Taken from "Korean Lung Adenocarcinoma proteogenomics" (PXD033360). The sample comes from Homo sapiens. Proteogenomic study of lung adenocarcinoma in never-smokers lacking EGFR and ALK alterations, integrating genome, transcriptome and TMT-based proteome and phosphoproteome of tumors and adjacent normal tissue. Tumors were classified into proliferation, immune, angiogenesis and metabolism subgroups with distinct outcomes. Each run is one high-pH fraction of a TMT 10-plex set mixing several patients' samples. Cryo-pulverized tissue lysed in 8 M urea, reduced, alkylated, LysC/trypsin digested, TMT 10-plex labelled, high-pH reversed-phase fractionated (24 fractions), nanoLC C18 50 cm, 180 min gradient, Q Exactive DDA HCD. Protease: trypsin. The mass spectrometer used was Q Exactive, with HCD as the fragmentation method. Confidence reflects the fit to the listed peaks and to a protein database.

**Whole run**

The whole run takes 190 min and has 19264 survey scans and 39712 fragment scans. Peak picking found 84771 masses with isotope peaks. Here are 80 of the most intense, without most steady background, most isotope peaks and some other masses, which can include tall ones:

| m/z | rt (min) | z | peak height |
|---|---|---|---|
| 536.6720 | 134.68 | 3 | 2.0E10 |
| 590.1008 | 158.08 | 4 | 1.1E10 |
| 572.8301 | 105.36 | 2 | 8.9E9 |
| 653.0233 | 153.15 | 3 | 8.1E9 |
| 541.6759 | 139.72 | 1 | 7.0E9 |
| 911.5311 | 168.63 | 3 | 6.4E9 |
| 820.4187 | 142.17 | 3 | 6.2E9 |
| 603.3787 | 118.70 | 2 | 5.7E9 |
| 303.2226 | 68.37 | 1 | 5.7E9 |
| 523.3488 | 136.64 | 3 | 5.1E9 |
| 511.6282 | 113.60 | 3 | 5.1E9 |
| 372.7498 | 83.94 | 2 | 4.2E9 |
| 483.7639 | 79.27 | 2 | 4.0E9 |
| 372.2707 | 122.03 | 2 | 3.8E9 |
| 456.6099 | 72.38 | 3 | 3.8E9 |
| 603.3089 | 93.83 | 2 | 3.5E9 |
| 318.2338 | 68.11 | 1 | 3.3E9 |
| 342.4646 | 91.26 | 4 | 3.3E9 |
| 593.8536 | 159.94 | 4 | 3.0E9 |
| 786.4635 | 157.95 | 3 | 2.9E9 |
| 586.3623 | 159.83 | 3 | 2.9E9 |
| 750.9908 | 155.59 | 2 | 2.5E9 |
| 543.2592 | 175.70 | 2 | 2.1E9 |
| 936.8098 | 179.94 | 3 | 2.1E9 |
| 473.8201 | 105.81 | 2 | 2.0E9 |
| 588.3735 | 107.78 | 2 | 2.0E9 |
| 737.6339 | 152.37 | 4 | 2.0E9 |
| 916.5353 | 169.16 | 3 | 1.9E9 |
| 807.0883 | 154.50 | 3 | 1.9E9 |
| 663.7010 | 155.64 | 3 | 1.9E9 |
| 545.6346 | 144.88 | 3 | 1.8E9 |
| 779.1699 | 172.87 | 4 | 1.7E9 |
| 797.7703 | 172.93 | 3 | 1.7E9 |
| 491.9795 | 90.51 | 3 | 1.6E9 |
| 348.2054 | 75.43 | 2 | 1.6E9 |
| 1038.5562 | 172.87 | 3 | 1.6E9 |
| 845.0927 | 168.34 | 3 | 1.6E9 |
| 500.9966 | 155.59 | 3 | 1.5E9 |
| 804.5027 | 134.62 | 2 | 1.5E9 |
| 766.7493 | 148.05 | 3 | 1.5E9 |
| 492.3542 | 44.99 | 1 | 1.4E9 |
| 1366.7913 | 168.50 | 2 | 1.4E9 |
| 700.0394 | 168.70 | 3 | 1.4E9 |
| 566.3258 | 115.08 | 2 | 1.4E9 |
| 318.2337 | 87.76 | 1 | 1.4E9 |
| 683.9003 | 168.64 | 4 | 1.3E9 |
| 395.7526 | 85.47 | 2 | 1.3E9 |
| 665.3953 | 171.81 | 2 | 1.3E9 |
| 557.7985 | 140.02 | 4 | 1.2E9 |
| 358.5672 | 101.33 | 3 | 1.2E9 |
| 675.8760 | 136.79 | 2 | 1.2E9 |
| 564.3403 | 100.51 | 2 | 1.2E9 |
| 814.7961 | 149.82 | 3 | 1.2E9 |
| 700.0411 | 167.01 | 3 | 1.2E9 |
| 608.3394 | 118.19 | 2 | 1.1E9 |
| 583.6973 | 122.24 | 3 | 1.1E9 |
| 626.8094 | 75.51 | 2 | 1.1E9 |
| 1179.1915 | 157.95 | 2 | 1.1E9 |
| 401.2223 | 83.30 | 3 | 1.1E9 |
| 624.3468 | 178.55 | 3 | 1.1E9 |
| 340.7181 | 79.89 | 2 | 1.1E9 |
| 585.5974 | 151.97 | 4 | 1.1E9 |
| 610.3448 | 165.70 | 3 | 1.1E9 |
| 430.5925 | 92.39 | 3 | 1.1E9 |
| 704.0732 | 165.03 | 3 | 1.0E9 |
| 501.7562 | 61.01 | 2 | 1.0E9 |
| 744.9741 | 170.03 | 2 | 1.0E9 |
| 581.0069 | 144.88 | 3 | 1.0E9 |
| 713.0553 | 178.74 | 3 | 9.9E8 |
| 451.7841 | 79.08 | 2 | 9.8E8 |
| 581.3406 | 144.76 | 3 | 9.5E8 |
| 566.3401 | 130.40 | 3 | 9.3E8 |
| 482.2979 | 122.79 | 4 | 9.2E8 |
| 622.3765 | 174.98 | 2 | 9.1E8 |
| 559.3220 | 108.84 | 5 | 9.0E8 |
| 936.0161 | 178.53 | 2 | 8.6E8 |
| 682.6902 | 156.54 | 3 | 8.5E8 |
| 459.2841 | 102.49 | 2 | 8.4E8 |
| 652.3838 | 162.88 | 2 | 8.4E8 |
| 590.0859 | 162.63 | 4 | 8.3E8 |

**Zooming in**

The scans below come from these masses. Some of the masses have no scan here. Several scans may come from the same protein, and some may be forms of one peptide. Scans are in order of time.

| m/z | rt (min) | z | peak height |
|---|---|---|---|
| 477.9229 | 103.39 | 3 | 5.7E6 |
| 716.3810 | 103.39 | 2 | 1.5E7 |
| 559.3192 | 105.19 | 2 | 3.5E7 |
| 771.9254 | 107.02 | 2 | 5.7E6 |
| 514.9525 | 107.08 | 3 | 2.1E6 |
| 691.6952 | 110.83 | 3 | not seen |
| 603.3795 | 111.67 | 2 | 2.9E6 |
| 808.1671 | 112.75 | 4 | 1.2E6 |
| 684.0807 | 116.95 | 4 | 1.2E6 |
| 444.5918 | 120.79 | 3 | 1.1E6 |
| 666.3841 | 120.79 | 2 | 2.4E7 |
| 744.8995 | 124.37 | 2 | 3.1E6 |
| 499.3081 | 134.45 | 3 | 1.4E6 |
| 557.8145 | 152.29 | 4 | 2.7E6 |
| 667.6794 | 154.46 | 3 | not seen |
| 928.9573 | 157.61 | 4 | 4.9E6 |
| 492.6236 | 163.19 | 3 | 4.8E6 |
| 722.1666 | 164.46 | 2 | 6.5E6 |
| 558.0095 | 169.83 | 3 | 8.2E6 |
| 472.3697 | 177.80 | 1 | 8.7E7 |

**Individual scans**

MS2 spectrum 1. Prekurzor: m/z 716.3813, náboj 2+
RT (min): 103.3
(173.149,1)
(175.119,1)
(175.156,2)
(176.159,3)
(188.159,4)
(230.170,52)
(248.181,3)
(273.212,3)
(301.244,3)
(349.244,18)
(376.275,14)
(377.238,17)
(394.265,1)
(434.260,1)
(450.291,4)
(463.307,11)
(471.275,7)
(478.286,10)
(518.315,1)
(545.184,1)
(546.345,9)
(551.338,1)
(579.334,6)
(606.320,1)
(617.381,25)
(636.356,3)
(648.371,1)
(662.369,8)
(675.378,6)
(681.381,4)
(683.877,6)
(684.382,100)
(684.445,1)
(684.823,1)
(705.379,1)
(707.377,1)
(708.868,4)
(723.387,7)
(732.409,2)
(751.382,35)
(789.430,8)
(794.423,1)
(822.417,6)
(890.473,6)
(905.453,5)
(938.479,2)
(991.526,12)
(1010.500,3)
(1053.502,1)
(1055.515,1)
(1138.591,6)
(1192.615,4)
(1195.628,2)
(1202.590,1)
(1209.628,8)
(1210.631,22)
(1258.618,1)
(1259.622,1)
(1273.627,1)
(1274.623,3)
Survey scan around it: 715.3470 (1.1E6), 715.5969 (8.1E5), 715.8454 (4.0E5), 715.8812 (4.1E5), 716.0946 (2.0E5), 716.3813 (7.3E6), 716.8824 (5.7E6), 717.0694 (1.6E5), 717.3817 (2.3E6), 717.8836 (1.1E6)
Interpreted peaks:
- whole tag, 230.170
- a1, 349.244
- y1, 376.275
- b1, 377.238
- a2, 450.291
- y2, 463.307
- b2, 478.286
- y3-CH4SO, 546.345
- a3, 551.338
- b3, 579.334
- y4-CH4SO, 617.381
- b4, 636.356
- y4, 681.381
- parent-CH4SO^2, 684.382
- parent-H2O^2, 707.377
- a5, 723.387
- y5-CH4SO, 732.409
- b5, 751.382
- y6-CH4SO, 789.430
- a6, 794.423
- b6, 822.417
- y7-CH4SO, 890.473
- b7-CH4SO, 905.453
- y8-CH4SO, 991.526
- y8, 1055.515
Top candidate: [+229.1629]-FTTGDAM[+15.9949]SK[+229.1629]
Probability correct: 0.99
Could also be: none
Protein: Coactosin-like protein (COTL1, Q14019)

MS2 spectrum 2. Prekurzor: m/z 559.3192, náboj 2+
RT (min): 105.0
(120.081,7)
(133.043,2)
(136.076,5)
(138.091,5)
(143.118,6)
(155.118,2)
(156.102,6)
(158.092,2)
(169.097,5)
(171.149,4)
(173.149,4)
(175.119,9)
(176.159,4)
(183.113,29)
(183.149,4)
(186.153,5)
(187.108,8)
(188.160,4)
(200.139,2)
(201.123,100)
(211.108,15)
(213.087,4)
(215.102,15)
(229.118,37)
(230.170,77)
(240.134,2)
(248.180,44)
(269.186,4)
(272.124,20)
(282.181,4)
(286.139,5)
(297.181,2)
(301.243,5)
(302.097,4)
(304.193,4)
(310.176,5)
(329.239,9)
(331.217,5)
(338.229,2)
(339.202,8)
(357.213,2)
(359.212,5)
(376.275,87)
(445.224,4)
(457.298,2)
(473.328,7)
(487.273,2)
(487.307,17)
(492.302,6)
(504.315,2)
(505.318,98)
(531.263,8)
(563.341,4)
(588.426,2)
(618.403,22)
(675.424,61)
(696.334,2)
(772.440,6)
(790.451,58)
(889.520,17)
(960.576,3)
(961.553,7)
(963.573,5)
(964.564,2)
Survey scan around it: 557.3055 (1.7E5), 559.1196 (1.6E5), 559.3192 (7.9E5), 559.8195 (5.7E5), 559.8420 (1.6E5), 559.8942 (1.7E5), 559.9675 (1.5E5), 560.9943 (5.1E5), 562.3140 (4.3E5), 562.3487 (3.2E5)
Interpreted peaks:
- int. VD-CO, 187.108
- a2, 201.123
- b2-H2O, 211.108
- int. VD, 215.102
- b2, 229.118
- whole tag, 230.170
- int. VDG, 272.124
- int. DGL, 286.139
- b3-H2O, 310.176
- y1, 376.275
- y2-H2O, 487.307
- y2, 505.318
- y3, 618.403
- y4, 675.424
- y5-H2O, 772.440
- y5, 790.451
- y6, 889.520
Top candidate: EVVDGLEK[+229.1629]
Probability correct: 0.99
Could also be: none
Protein: Catechol O-methyltransferase (COMT, P21964)

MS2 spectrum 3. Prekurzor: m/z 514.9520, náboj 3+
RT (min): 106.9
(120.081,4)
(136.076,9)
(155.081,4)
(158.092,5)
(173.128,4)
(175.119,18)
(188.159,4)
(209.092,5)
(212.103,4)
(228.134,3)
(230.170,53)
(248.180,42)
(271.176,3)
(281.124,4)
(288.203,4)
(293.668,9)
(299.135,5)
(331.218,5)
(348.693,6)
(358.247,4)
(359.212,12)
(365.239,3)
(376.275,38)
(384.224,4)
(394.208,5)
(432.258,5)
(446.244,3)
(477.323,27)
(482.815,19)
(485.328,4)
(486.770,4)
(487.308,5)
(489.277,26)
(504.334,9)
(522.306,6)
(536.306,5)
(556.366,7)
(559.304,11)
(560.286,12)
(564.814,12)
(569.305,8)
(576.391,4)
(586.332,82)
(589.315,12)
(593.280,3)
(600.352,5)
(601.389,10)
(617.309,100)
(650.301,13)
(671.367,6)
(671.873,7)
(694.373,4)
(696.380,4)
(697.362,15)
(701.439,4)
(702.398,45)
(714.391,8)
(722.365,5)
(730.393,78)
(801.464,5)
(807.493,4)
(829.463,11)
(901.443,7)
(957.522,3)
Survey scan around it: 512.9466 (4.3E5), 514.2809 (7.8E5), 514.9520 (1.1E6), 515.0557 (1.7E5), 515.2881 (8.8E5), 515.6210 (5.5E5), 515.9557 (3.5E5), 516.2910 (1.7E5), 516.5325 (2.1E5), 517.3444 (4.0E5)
Interpreted peaks:
- int. PG, 155.081
- y1-NH3, 158.092
- y1, 175.119
- int. PGG, 212.103
- int. VQ, 228.134
- whole tag, 230.170
- y2-NH3, 271.176
- y2, 288.203
- y6^2, 293.668
- int. PGGS, 299.135
- a1, 331.218
- y7-H2O^2, 348.693
- b1, 359.212
- y4, 432.258
- b2, 446.244
- y5, 489.277
- b4, 560.286
- y6-NH3, 569.305
- y6, 586.332
- a5, 589.315
- b5, 617.309
- y7-H2O, 696.380
- y7-NH3, 697.362
- a6, 702.398
- y7, 714.391
- b6, 730.393
- a7, 801.464
- b7, 829.463
- b8, 957.522
Top candidate: [+229.1629]-ESGGGLVQPGGSLR
Probability correct: 0.99
Could also be: none
Protein: Immunoglobulin heavy variable 3-7 (IGHV3-7, P01780) (or a close relative)

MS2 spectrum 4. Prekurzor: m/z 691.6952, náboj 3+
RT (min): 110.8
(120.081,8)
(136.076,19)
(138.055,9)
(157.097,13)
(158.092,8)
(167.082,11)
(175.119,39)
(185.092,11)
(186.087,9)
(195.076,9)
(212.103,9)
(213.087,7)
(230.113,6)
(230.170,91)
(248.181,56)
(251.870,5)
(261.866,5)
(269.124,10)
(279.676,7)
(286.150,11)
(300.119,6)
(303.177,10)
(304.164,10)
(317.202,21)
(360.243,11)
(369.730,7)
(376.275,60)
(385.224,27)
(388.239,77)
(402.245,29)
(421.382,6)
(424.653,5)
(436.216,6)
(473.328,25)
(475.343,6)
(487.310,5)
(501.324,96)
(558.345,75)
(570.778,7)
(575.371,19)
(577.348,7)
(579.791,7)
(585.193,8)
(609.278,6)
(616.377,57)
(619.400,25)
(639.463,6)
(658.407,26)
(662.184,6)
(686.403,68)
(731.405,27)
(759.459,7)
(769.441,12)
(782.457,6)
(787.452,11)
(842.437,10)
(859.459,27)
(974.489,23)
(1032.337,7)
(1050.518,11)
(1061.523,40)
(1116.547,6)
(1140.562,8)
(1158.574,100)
Interpreted peaks:
- int. PS-CO, 157.097
- y1-NH3, 158.092
- int. PS-H2O, 167.082
- y1, 175.119
- int. PS, 185.092
- int. GQ, 186.087
- int. QT-H2O, 212.103
- int. QT, 230.113
- whole tag, 230.170
- y2-NH3, 286.150
- int. PSD, 300.119
- y2, 303.177
- b1, 317.202
- a2, 360.243
- b2, 388.239
- y3, 402.245
- a3, 473.328
- b3, 501.324
- b4, 558.345
- y10^2, 579.791
- y5, 616.377
- a5, 658.407
- b5, 686.403
- y6, 731.405
- a6, 759.459
- b6-H2O, 769.441
- b6, 787.452
- y7-NH3, 842.437
- y7, 859.459
- y8, 974.489
- y9, 1061.523
- y10-H2O, 1140.562
- y10, 1158.574
Top candidate: [+229.1629]-SALGQTQPSDQDTLVQR
Probability correct: 0.99
Could also be: none
Protein: PDZ and LIM domain protein 5 (PDLIM5, Q96HC4)

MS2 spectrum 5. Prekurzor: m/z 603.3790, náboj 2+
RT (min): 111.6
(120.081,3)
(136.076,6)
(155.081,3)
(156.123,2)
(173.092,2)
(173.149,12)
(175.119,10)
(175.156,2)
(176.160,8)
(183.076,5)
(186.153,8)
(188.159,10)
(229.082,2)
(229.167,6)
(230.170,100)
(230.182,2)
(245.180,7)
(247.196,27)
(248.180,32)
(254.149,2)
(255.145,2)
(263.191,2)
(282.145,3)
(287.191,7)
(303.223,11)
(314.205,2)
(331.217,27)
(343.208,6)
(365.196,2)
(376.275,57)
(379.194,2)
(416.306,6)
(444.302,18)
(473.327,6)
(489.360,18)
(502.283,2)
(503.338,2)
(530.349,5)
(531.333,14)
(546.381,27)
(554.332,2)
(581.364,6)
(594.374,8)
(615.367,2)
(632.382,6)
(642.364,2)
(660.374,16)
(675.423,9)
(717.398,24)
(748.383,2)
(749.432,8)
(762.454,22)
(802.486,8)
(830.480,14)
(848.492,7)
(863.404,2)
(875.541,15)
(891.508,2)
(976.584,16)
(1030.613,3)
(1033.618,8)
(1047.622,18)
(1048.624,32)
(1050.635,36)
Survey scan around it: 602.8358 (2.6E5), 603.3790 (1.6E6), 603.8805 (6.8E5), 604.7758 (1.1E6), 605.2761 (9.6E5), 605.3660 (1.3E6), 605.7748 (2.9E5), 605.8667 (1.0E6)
Interpreted peaks:
- whole tag, 230.170
- a1, 303.223
- b1, 331.217
- y1, 376.275
- a2, 416.306
- b2, 444.302
- y2, 489.360
- a3, 503.338
- b3, 531.333
- y3, 546.381
- parent-H2O^2, 594.374
- a4, 632.382
- b4-H2O, 642.364
- b4, 660.374
- y4, 675.423
- b5, 717.398
- y5, 762.454
- a6, 802.486
- b6, 830.480
- y6, 875.541
Top candidate: [+229.1629]-TLSEGIK[+229.1629]
Probability correct: 0.99
Could also be: none
Protein: ABC-type organic anion transporter ABCA8 (ABCA8, O94911) (or a close relative)

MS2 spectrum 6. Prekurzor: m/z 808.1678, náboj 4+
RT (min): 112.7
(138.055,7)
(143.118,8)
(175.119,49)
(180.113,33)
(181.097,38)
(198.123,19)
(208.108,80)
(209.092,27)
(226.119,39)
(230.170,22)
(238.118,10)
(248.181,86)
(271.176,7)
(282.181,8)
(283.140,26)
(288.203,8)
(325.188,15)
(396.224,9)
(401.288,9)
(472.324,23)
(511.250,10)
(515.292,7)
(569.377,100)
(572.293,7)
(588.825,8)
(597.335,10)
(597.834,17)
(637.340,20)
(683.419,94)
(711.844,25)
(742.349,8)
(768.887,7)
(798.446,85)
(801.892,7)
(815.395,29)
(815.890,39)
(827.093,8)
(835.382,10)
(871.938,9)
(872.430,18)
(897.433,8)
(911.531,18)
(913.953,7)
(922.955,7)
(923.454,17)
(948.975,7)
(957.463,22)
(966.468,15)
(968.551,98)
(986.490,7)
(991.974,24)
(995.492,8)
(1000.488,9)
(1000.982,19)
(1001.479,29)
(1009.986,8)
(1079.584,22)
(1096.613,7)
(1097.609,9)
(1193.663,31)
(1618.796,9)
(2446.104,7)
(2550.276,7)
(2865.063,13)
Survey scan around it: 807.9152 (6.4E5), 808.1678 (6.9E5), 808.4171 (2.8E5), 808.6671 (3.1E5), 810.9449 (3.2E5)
Interpreted peaks:
- y1, 175.119
- int. PQ-CO, 198.123
- int. PQ, 226.119
- whole tag, 230.170
- y2-NH3, 271.176
- int. PAL, 282.181
- int. PQG, 283.140
- y2, 288.203
- int. PQGL, 396.224
- y3, 401.288
- y4, 472.324
- int. PQGLD, 511.250
- y5, 569.377
- y11-NH3^2, 588.825
- y11^2, 597.335
- y11^2+i, 597.834
- y6, 683.419
- y7, 798.446
- b14-H2O^2, 815.395
- b14-NH3^2, 815.890
- b15-H2O^2, 871.938
- b15-NH3^2, 872.430
- y8, 911.531
- b16-NH3^2, 922.955
- b16-NH3^2+i, 923.454
- b17-NH3^2, 966.468
- y9, 968.551
- b18-NH3^2, 1009.986
- y10-NH3, 1079.584
- y10, 1096.613
- y10+i, 1097.609
- y11, 1193.663
Top candidate: [+229.1629]-QPPGTQQSHSSPGEITSSPQGLDNPALLR as its M+1 isotope
Probability correct: 0.90
Could also be: none
Protein: Protein DDI1 homolog 2 (DDI2, Q5TDH0)

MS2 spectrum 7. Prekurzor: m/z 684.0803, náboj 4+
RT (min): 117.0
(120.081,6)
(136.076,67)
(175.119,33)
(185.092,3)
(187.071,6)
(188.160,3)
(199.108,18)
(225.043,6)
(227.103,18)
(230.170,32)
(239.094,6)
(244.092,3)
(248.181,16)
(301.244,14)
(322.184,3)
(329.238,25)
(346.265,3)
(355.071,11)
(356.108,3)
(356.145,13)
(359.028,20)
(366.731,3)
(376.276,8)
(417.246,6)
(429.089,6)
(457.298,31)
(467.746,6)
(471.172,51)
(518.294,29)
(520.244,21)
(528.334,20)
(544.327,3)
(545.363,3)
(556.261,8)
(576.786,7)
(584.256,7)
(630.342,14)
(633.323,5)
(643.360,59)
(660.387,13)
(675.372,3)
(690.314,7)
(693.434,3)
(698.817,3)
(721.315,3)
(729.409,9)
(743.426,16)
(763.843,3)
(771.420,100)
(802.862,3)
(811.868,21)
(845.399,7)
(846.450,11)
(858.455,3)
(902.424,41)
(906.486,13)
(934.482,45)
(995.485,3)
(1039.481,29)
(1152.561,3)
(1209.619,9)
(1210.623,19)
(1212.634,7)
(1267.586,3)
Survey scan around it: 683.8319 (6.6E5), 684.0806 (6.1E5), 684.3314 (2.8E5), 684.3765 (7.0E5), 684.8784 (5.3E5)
Interpreted peaks:
- immonium Y, 136.076
- y1, 175.119
- int. AD, 187.071
- int. PE-CO, 199.108
- int. PE, 227.103
- whole tag, 230.170
- int. DQ, 244.092
- a1, 301.244
- b1, 329.238
- int. PEE, 356.145
- y3, 417.246
- b2, 457.298
- int. PEED, 471.172
- y4, 518.294
- int. DQYI, 520.244
- b3, 528.334
- int. PEEDI, 584.256
- y5, 633.323
- b4, 643.360
- int. PEEDIH, 721.315
- a5, 743.426
- b5, 771.420
- y7-CH4SO, 845.399
- y8-CH4SO, 902.424
- a6, 906.486
- b6, 934.482
- y9-CH4SO, 1039.481
- y10-CH4SO, 1152.561
- y11-CH4SO, 1267.586
Top candidate: [+229.1629]-VQADQYIPEEDIHGEM[+15.9949]DTIER
Probability correct: 0.99
Could also be: none
Protein: MICAL-like protein 1 (MICALL1, Q8N3F8)

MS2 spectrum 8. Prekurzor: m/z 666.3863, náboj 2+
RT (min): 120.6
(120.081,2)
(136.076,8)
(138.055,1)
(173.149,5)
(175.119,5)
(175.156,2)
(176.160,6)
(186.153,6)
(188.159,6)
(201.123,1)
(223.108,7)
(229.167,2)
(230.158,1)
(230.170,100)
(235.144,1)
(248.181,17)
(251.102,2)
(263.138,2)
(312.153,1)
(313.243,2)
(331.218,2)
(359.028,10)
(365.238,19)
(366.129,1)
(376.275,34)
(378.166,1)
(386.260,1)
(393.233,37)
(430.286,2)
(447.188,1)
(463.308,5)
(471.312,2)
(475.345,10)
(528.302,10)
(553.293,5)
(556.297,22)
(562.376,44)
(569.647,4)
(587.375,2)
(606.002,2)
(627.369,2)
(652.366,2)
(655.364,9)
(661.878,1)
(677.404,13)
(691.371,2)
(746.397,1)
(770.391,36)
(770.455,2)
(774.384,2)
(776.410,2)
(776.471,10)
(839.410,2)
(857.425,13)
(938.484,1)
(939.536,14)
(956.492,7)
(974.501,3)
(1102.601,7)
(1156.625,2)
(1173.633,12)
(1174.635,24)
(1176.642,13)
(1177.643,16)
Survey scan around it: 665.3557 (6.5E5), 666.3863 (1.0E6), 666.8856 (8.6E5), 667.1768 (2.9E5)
Interpreted peaks:
- immonium Y, 136.076
- whole tag, 230.170
- int. YV-CO, 235.144
- int. YV, 263.138
- a1, 365.238
- y1, 376.275
- int. YVD, 378.166
- b1, 393.233
- y2, 475.345
- a2, 528.302
- b2, 556.297
- y3, 562.376
- a3, 627.369
- b3, 655.364
- y4, 677.404
- b4, 770.391
- y5, 776.471
- b5-H2O, 839.410
- b5, 857.425
- b6-H2O, 938.484
- y6, 939.536
- b6, 956.492
Top candidate: [+229.1629]-YYVDSVK[+229.1629]
Probability correct: 0.99
Could also be: none
Protein: Immunoglobulin heavy variable 3-7 (IGHV3-7, P01780)

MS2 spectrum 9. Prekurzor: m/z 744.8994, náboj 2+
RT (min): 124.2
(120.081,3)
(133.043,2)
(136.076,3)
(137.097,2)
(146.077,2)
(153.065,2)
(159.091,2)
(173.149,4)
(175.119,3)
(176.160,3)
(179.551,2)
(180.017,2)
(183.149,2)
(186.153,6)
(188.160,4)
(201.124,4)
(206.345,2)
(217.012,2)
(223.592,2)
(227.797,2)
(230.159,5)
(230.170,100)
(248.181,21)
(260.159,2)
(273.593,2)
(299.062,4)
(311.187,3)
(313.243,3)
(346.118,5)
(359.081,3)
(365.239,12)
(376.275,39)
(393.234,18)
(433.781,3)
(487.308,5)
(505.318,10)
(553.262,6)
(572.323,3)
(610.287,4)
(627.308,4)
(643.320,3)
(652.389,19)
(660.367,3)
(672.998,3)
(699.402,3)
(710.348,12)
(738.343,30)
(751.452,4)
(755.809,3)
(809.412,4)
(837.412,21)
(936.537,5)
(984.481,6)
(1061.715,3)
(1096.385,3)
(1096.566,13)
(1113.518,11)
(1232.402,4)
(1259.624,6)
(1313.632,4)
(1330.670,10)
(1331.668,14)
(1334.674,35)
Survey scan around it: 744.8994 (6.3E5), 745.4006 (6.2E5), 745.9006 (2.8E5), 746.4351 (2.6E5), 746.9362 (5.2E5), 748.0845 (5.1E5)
Interpreted peaks:
- immonium F, 120.081
- immonium C(cam), 133.043
- immonium Y, 136.076
- whole tag, 230.170
- int. C[+57.0215]GQ, 346.118
- a1, 365.239
- y1, 376.275
- b1, 393.234
- y2-H2O, 487.308
- y2, 505.318
- b2, 553.262
- b3, 610.287
- y3, 652.389
- a4, 710.348
- b4, 738.343
- y4, 751.452
- a5, 809.412
- b5, 837.412
- y6, 936.537
- b6, 984.481
- y7, 1096.566
- b7, 1113.518
Top candidate: [+229.1629]-YC[+57.0215]GQVFEK[+229.1629]
Probability correct: 0.99
Could also be: none
Protein: Large ribosomal subunit protein eL20 (RPL18A, Q02543)

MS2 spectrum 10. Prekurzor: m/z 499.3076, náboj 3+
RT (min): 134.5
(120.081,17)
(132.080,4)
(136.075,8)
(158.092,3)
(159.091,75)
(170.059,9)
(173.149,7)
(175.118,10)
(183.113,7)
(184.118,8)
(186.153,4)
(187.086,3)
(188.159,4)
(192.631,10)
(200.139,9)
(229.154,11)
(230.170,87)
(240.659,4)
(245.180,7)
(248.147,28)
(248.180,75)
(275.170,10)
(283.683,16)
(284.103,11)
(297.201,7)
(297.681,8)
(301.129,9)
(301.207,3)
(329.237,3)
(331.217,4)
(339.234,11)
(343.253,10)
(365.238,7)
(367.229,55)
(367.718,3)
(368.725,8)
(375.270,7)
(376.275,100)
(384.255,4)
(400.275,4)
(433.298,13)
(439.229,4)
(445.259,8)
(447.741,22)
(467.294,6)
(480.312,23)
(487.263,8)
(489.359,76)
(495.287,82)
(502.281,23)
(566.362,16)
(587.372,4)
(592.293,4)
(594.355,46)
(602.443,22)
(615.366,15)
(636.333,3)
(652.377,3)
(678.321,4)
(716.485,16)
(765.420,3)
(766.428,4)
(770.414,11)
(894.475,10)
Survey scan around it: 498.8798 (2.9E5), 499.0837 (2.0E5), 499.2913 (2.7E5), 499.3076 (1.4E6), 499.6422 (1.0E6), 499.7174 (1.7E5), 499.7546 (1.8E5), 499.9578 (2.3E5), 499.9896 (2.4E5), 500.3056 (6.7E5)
Interpreted peaks:
- immonium W, 159.091
- b1^2, 184.118
- whole tag, 230.170
- y2^2, 245.180
- b2^2, 248.147
- b3^2, 297.681
- int. WN, 301.129
- a1, 339.234
- b1, 367.229
- y1, 376.275
- b5-NH3^2, 439.229
- b5^2, 447.741
- a2, 467.294
- y2, 489.359
- b2, 495.287
- a3, 566.362
- b3, 594.355
- y3, 602.443
- y4, 716.485
- b5, 894.475
Top candidate: [+229.1629]-HQVWNLLK[+229.1629]
Probability correct: 0.99
Could also be: none
Protein: ABC-type organic anion transporter ABCA8 (ABCA8, O94911)

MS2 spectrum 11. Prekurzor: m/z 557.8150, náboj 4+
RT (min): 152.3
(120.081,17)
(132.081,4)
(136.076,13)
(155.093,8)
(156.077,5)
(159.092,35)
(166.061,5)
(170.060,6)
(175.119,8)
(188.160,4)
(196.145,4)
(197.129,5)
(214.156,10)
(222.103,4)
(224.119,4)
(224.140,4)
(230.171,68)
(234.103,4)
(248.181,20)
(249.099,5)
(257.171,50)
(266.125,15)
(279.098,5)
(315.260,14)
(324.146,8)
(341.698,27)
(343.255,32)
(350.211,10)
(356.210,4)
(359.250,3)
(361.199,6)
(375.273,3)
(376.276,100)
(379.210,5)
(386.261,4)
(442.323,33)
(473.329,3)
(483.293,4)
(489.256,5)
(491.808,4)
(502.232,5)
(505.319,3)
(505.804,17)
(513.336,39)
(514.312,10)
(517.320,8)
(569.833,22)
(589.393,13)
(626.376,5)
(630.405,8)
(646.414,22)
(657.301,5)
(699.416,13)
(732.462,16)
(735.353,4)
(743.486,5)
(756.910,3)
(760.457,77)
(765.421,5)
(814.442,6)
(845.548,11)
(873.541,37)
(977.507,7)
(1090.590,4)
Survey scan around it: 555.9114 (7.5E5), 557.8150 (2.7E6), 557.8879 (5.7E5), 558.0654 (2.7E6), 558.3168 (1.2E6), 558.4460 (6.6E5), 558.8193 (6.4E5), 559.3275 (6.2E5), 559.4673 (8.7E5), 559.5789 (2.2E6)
Interpreted peaks:
- immonium F, 120.081
- immonium Y, 136.076
- immonium W, 159.092
- whole tag, 230.171
- y2^2, 257.171
- int. HQ, 266.125
- int. YD, 279.098
- a1, 315.260
- int. WH, 324.146
- y3-NH3^2, 341.698
- b1, 343.255
- y3^2, 350.211
- y1-NH3, 359.250
- y1, 376.276
- int. IHQ, 379.210
- b2, 442.323
- y5^2, 489.256
- b7^2, 505.804
- y2, 513.336
- b8^2, 569.833
- b3, 589.393
- b9^2, 626.376
- b4, 646.414
- y3, 699.416
- a5, 732.462
- b11-NH3^2, 756.910
- b5, 760.457
- b11^2, 765.421
- y4, 814.442
- a6, 845.548
- b6, 873.541
- y5, 977.507
- y6, 1090.590
Top candidate: [+229.1629]-IVFGNIHQIYDWHK[+229.1629]
Probability correct: 0.99
Could also be: none
Protein: Kalirin (KALRN, O60229)

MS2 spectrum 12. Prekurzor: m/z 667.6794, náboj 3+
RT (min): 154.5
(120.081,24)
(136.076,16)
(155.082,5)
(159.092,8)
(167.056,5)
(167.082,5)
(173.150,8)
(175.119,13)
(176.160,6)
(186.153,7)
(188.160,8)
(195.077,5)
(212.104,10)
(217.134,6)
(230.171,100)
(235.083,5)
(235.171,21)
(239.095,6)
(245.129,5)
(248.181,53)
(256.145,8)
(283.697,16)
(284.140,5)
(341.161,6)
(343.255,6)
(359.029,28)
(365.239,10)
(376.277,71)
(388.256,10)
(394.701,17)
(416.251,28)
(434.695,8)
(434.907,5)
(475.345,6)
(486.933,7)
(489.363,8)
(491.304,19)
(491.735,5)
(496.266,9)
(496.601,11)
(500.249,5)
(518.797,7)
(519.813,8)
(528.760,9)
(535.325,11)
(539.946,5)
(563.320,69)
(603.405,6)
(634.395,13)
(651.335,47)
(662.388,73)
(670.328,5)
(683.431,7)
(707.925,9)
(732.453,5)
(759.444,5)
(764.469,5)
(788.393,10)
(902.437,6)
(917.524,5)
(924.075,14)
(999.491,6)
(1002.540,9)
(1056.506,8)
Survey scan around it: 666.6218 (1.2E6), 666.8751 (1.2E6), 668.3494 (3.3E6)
Interpreted peaks:
- immonium F, 120.081
- int. GP, 155.082
- immonium W, 159.092
- int. PN, 212.104
- whole tag, 230.171
- int. PW-CO, 256.145
- int. PW, 284.140
- int. PWG, 341.161
- y1, 376.277
- a1, 388.256
- y4^2, 394.701
- b1, 416.251
- y2, 491.304
- y6-NH3^2, 491.735
- y6^2, 500.249
- y7^2, 528.760
- a2, 535.325
- b2, 563.320
- a3, 634.395
- y3, 651.335
- b3, 662.388
- y9^2, 670.328
- b4, 759.444
- y4, 788.393
- y5, 902.437
- y6, 999.491
- b6, 1002.540
- y7, 1056.506
Top candidate: [+229.1629]-WFVPWGPNHC[+57.0215]DK[+229.1629]
Probability correct: 0.99
Could also be: none
Protein: Protein wntless homolog (WLS, Q5T9L3)

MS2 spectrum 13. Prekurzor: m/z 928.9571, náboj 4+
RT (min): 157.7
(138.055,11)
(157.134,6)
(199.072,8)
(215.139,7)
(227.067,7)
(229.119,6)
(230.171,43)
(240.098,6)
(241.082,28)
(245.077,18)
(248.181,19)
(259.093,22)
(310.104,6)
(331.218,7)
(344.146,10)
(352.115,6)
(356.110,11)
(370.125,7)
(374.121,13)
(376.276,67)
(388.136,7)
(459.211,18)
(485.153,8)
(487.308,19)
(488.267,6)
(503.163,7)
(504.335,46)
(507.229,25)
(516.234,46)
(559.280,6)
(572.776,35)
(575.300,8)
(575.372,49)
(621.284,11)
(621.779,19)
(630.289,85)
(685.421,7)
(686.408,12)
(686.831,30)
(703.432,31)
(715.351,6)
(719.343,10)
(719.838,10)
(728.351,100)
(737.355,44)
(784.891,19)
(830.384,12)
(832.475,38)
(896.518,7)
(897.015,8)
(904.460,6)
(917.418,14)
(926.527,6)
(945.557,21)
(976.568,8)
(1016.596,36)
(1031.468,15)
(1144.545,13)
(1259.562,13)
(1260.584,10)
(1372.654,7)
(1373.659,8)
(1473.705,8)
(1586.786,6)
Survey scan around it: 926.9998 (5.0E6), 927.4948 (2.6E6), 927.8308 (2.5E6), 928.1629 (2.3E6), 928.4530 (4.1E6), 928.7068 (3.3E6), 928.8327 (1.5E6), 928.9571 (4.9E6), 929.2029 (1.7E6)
Interpreted peaks:
- whole tag, 230.171
- int. VED, 344.146
- int. EDE-H2O, 356.110
- int. EEE-H2O, 370.125
- int. EDE, 374.121
- y1, 376.276
- int. EEE, 388.136
- y2-NH3, 487.308
- b3, 488.267
- int. EDEE, 503.163
- y2, 504.335
- b4, 575.300
- y3, 575.372
- y4-H2O, 685.421
- y4-NH3, 686.408
- y4, 703.432
- b7-CH4SO, 830.384
- y5, 832.475
- b8-CH4SO, 917.418
- y6, 945.557
- y7, 1016.596
- b9-CH4SO, 1031.468
- b10-CH4SO, 1144.545
- b12-CH4SO, 1372.654
- b12-CH4SO+i, 1373.659
- b13-CH4SO, 1473.705
- b14-CH4SO, 1586.786
Top candidate: [+229.1629]-GSNSGM[+15.9949]DSNIDLTIVEDEEEESVALEQAQK[+229.1629] as its M+1 isotope
Probability correct: 0.85
Could also be: [+229.1629]-GSNSGM[+15.9949]DSN[+0.9840]IDLTIVEDEEEESVALEQAQK[+229.1629] (confidence 0.05)
Either deamidation, or the instrument picked a heavier isotope.
Protein: Caveolae-associated protein 2 (CAVIN2, O95810)

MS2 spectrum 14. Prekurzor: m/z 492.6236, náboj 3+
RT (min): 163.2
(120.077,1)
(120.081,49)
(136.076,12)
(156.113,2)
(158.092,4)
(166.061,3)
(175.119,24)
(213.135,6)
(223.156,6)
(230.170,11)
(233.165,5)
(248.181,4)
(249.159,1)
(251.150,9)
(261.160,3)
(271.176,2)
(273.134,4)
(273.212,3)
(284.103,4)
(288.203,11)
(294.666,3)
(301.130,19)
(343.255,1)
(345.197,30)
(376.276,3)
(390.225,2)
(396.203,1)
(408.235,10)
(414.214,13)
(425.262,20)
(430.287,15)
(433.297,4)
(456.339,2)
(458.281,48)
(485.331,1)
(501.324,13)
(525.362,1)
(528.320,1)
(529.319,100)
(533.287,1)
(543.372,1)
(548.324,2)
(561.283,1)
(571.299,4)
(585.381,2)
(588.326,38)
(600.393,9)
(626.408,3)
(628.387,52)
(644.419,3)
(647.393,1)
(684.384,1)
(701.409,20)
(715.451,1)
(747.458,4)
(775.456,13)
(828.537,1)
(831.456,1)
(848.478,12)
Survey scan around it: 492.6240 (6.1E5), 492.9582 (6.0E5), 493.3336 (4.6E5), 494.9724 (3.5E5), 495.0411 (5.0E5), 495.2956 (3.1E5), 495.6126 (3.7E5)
Interpreted peaks:
- immonium F, 120.081
- immonium Y, 136.076
- y1-NH3, 158.092
- y1, 175.119
- y3^2, 213.135
- int. HL-CO, 223.156
- whole tag, 230.170
- int. FL-CO, 233.165
- int. HL, 251.150
- int. FL, 261.160
- y2-NH3, 271.176
- int. YH-CO, 273.134
- y2, 288.203
- y4^2, 294.666
- int. YH, 301.130
- b1, 345.197
- y3-NH3, 408.235
- int. LYH, 414.214
- y3, 425.262
- a2, 430.287
- b2, 458.281
- a3, 501.324
- b3, 529.319
- int. FLYH, 561.283
- y4-NH3, 571.299
- y4, 588.326
- a4, 600.393
- b4, 628.387
- y5-NH3, 684.384
- y5, 701.409
- a5, 747.458
- b5, 775.456
- y6-NH3, 831.456
- y6, 848.478
Top candidate: [+229.1629]-DLAVFLYHLR
Probability correct: 0.99
Could also be: none
Protein: Solute carrier family 12 member 4 (SLC12A4, Q9UP95)

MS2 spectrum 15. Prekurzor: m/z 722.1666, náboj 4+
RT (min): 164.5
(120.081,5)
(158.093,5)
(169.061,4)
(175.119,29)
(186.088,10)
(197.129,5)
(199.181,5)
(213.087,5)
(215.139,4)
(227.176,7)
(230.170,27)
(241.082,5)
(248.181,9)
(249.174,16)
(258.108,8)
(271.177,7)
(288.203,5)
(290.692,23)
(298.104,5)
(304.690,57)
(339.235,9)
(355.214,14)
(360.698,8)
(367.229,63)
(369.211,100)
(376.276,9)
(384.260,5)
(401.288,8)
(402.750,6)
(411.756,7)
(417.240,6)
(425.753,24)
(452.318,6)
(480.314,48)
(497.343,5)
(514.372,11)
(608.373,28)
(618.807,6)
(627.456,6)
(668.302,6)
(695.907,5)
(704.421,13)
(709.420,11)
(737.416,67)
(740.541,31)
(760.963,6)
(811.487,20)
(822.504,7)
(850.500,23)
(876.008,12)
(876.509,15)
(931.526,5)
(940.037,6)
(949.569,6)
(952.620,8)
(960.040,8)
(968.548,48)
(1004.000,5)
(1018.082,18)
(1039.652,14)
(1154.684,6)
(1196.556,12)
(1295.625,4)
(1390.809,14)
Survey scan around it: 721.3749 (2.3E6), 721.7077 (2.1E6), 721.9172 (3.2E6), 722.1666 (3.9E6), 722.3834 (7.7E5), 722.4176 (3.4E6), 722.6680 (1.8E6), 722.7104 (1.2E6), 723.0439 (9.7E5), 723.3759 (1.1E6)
Interpreted peaks:
- y1-NH3, 158.093
- y1, 175.119
- int. GQ, 186.088
- int. TL-H2O, 197.129
- int. LL-CO, 199.181
- int. PD, 213.087
- int. TL, 215.139
- int. LL, 227.176
- whole tag, 230.170
- y4-NH3^2, 249.174
- int. QE, 258.108
- y2-NH3, 271.177
- y2, 288.203
- b3^2, 304.690
- a1, 339.235
- b4-NH3^2, 360.698
- b1, 367.229
- b4^2, 369.211
- y3-NH3, 384.260
- y3, 401.288
- b5-NH3^2, 417.240
- b5^2, 425.753
- a2, 452.318
- b2, 480.314
- y4-NH3, 497.343
- y4, 514.372
- b3, 608.373
- y5, 627.456
- int. PRDSPD, 668.302
- y12-NH3^2, 695.907
- y12^2, 704.421
- a4, 709.420
- b4, 737.416
- y6, 740.541
- y13^2, 760.963
- y14^2, 811.487
- a5, 822.504
- b5, 850.500
- y15^2, 876.008
- y15^2+i, 876.509
- y16-NH3^2, 931.526
- y16^2, 940.037
- b6, 949.569
- y8, 952.620
- y17-NH3^2, 960.040
- y17^2, 968.548
- y18^2, 1018.082
- y9, 1039.652
- y10, 1154.684
- y12-NH3, 1390.809
Top candidate: [+229.1629]-HLQELVGQETLPRDSPDLLLLLR as its M+1 isotope
Probability correct: 0.99
Could also be: none
Protein: Negative elongation factor B (NELFB, Q8WX92)

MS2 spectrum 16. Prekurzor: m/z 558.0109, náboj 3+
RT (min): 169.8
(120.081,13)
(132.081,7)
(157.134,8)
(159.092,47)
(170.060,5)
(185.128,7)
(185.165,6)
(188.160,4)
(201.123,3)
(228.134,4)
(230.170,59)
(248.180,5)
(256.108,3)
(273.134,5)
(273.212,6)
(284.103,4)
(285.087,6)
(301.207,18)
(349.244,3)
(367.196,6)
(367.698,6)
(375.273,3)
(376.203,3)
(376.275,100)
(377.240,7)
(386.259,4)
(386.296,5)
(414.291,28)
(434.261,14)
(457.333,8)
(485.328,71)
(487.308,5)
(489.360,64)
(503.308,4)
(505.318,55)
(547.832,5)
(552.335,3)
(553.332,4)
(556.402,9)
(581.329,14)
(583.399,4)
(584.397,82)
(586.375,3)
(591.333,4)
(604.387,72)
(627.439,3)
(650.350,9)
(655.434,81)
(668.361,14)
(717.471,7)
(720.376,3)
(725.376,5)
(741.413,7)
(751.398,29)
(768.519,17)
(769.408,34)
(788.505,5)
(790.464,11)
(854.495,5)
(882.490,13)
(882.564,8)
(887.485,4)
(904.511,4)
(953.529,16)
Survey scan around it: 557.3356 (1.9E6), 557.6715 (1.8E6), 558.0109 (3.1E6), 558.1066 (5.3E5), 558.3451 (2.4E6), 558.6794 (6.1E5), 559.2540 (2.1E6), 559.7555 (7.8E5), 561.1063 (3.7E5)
Interpreted peaks:
- int. LA-CO, 157.134
- immonium W, 159.092
- int. LA, 185.128
- int. LN, 228.134
- whole tag, 230.170
- a1, 273.212
- b1, 301.207
- y1, 376.275
- a2, 386.296
- b2, 414.291
- a3, 457.333
- b3, 485.328
- y2, 489.360
- parent-NH3^3, 552.335
- a4, 556.402
- b4, 584.397
- y3-H2O, 586.375
- y3, 604.387
- a5, 627.439
- b5, 655.434
- b6, 768.519
- y4, 790.464
- b7, 882.564
- y5-NH3, 887.485
- y5, 904.511
Top candidate: [+229.1629]-ALAVALNWDIK[+229.1629]
Probability correct: 0.99
Could also be: none
Protein: DNA fragmentation factor subunit alpha (DFFA, O00273)

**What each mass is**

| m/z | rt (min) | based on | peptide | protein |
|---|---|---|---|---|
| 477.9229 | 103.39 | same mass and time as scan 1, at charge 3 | [+229.1629]-FTTGDAM[+15.9949]SK[+229.1629] | COTL1 |
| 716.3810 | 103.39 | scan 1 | [+229.1629]-FTTGDAM[+15.9949]SK[+229.1629] | COTL1 |
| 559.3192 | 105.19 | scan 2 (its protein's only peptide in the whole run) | EVVDGLEK[+229.1629] | COMT (rests on one peptide) |
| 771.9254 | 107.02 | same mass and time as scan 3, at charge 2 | [+229.1629]-ESGGGLVQPGGSLR | IGHV3-7 (or a close relative) |
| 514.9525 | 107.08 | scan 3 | [+229.1629]-ESGGGLVQPGGSLR | IGHV3-7 (or a close relative) |
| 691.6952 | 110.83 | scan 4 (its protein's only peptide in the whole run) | [+229.1629]-SALGQTQPSDQDTLVQR | PDLIM5 (rests on one peptide) |
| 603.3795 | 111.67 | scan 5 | [+229.1629]-TLSEGIK[+229.1629] | ABCA8 (or a close relative) |
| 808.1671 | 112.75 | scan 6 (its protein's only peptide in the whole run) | [+229.1629]-QPPGTQQSHSSPGEITSSPQGLDNPALLR as its M+1 isotope | DDI2 (rests on one peptide) |
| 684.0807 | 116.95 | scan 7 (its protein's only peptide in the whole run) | [+229.1629]-VQADQYIPEEDIHGEM[+15.9949]DTIER | MICALL1 (rests on one peptide) |
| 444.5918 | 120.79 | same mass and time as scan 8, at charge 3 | [+229.1629]-YYVDSVK[+229.1629] | IGHV3-7 |
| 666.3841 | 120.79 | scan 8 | [+229.1629]-YYVDSVK[+229.1629] | IGHV3-7 |
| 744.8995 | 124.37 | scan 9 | [+229.1629]-YC[+57.0215]GQVFEK[+229.1629] | RPL18A |
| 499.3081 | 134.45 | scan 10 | [+229.1629]-HQVWNLLK[+229.1629] | ABCA8 |
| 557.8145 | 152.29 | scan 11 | [+229.1629]-IVFGNIHQIYDWHK[+229.1629] | KALRN |
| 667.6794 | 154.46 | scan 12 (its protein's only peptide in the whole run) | [+229.1629]-WFVPWGPNHC[+57.0215]DK[+229.1629] | WLS (rests on one peptide) |
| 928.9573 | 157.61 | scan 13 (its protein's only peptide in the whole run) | [+229.1629]-GSNSGM[+15.9949]DSNIDLTIVEDEEEESVALEQAQK[+229.1629] as its M+1 isotope | CAVIN2 (rests on one peptide) |
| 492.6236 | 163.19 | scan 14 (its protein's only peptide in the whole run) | [+229.1629]-DLAVFLYHLR | SLC12A4 (rests on one peptide) |
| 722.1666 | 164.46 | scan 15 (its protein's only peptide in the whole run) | [+229.1629]-HLQELVGQETLPRDSPDLLLLLR as its M+1 isotope | NELFB (rests on one peptide) |
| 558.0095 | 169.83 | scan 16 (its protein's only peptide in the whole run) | [+229.1629]-ALAVALNWDIK[+229.1629] | DFFA (rests on one peptide) |
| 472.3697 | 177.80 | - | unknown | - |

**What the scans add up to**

- Scans 3 and 8: 2 peptides of Immunoglobulin heavy variable 3-7 (IGHV3-7, P01780). These scans cover residues 25-38 and 78-84 of its 117 residues. 1 of the peptides could also come from a close relative.
- Scans 5 and 10: 2 peptides of ABC-type organic anion transporter ABCA8 (ABCA8, O94911). These scans cover residues 653-660 and 1417-1423 of its 1621 residues. 1 of the peptides could also come from a close relative.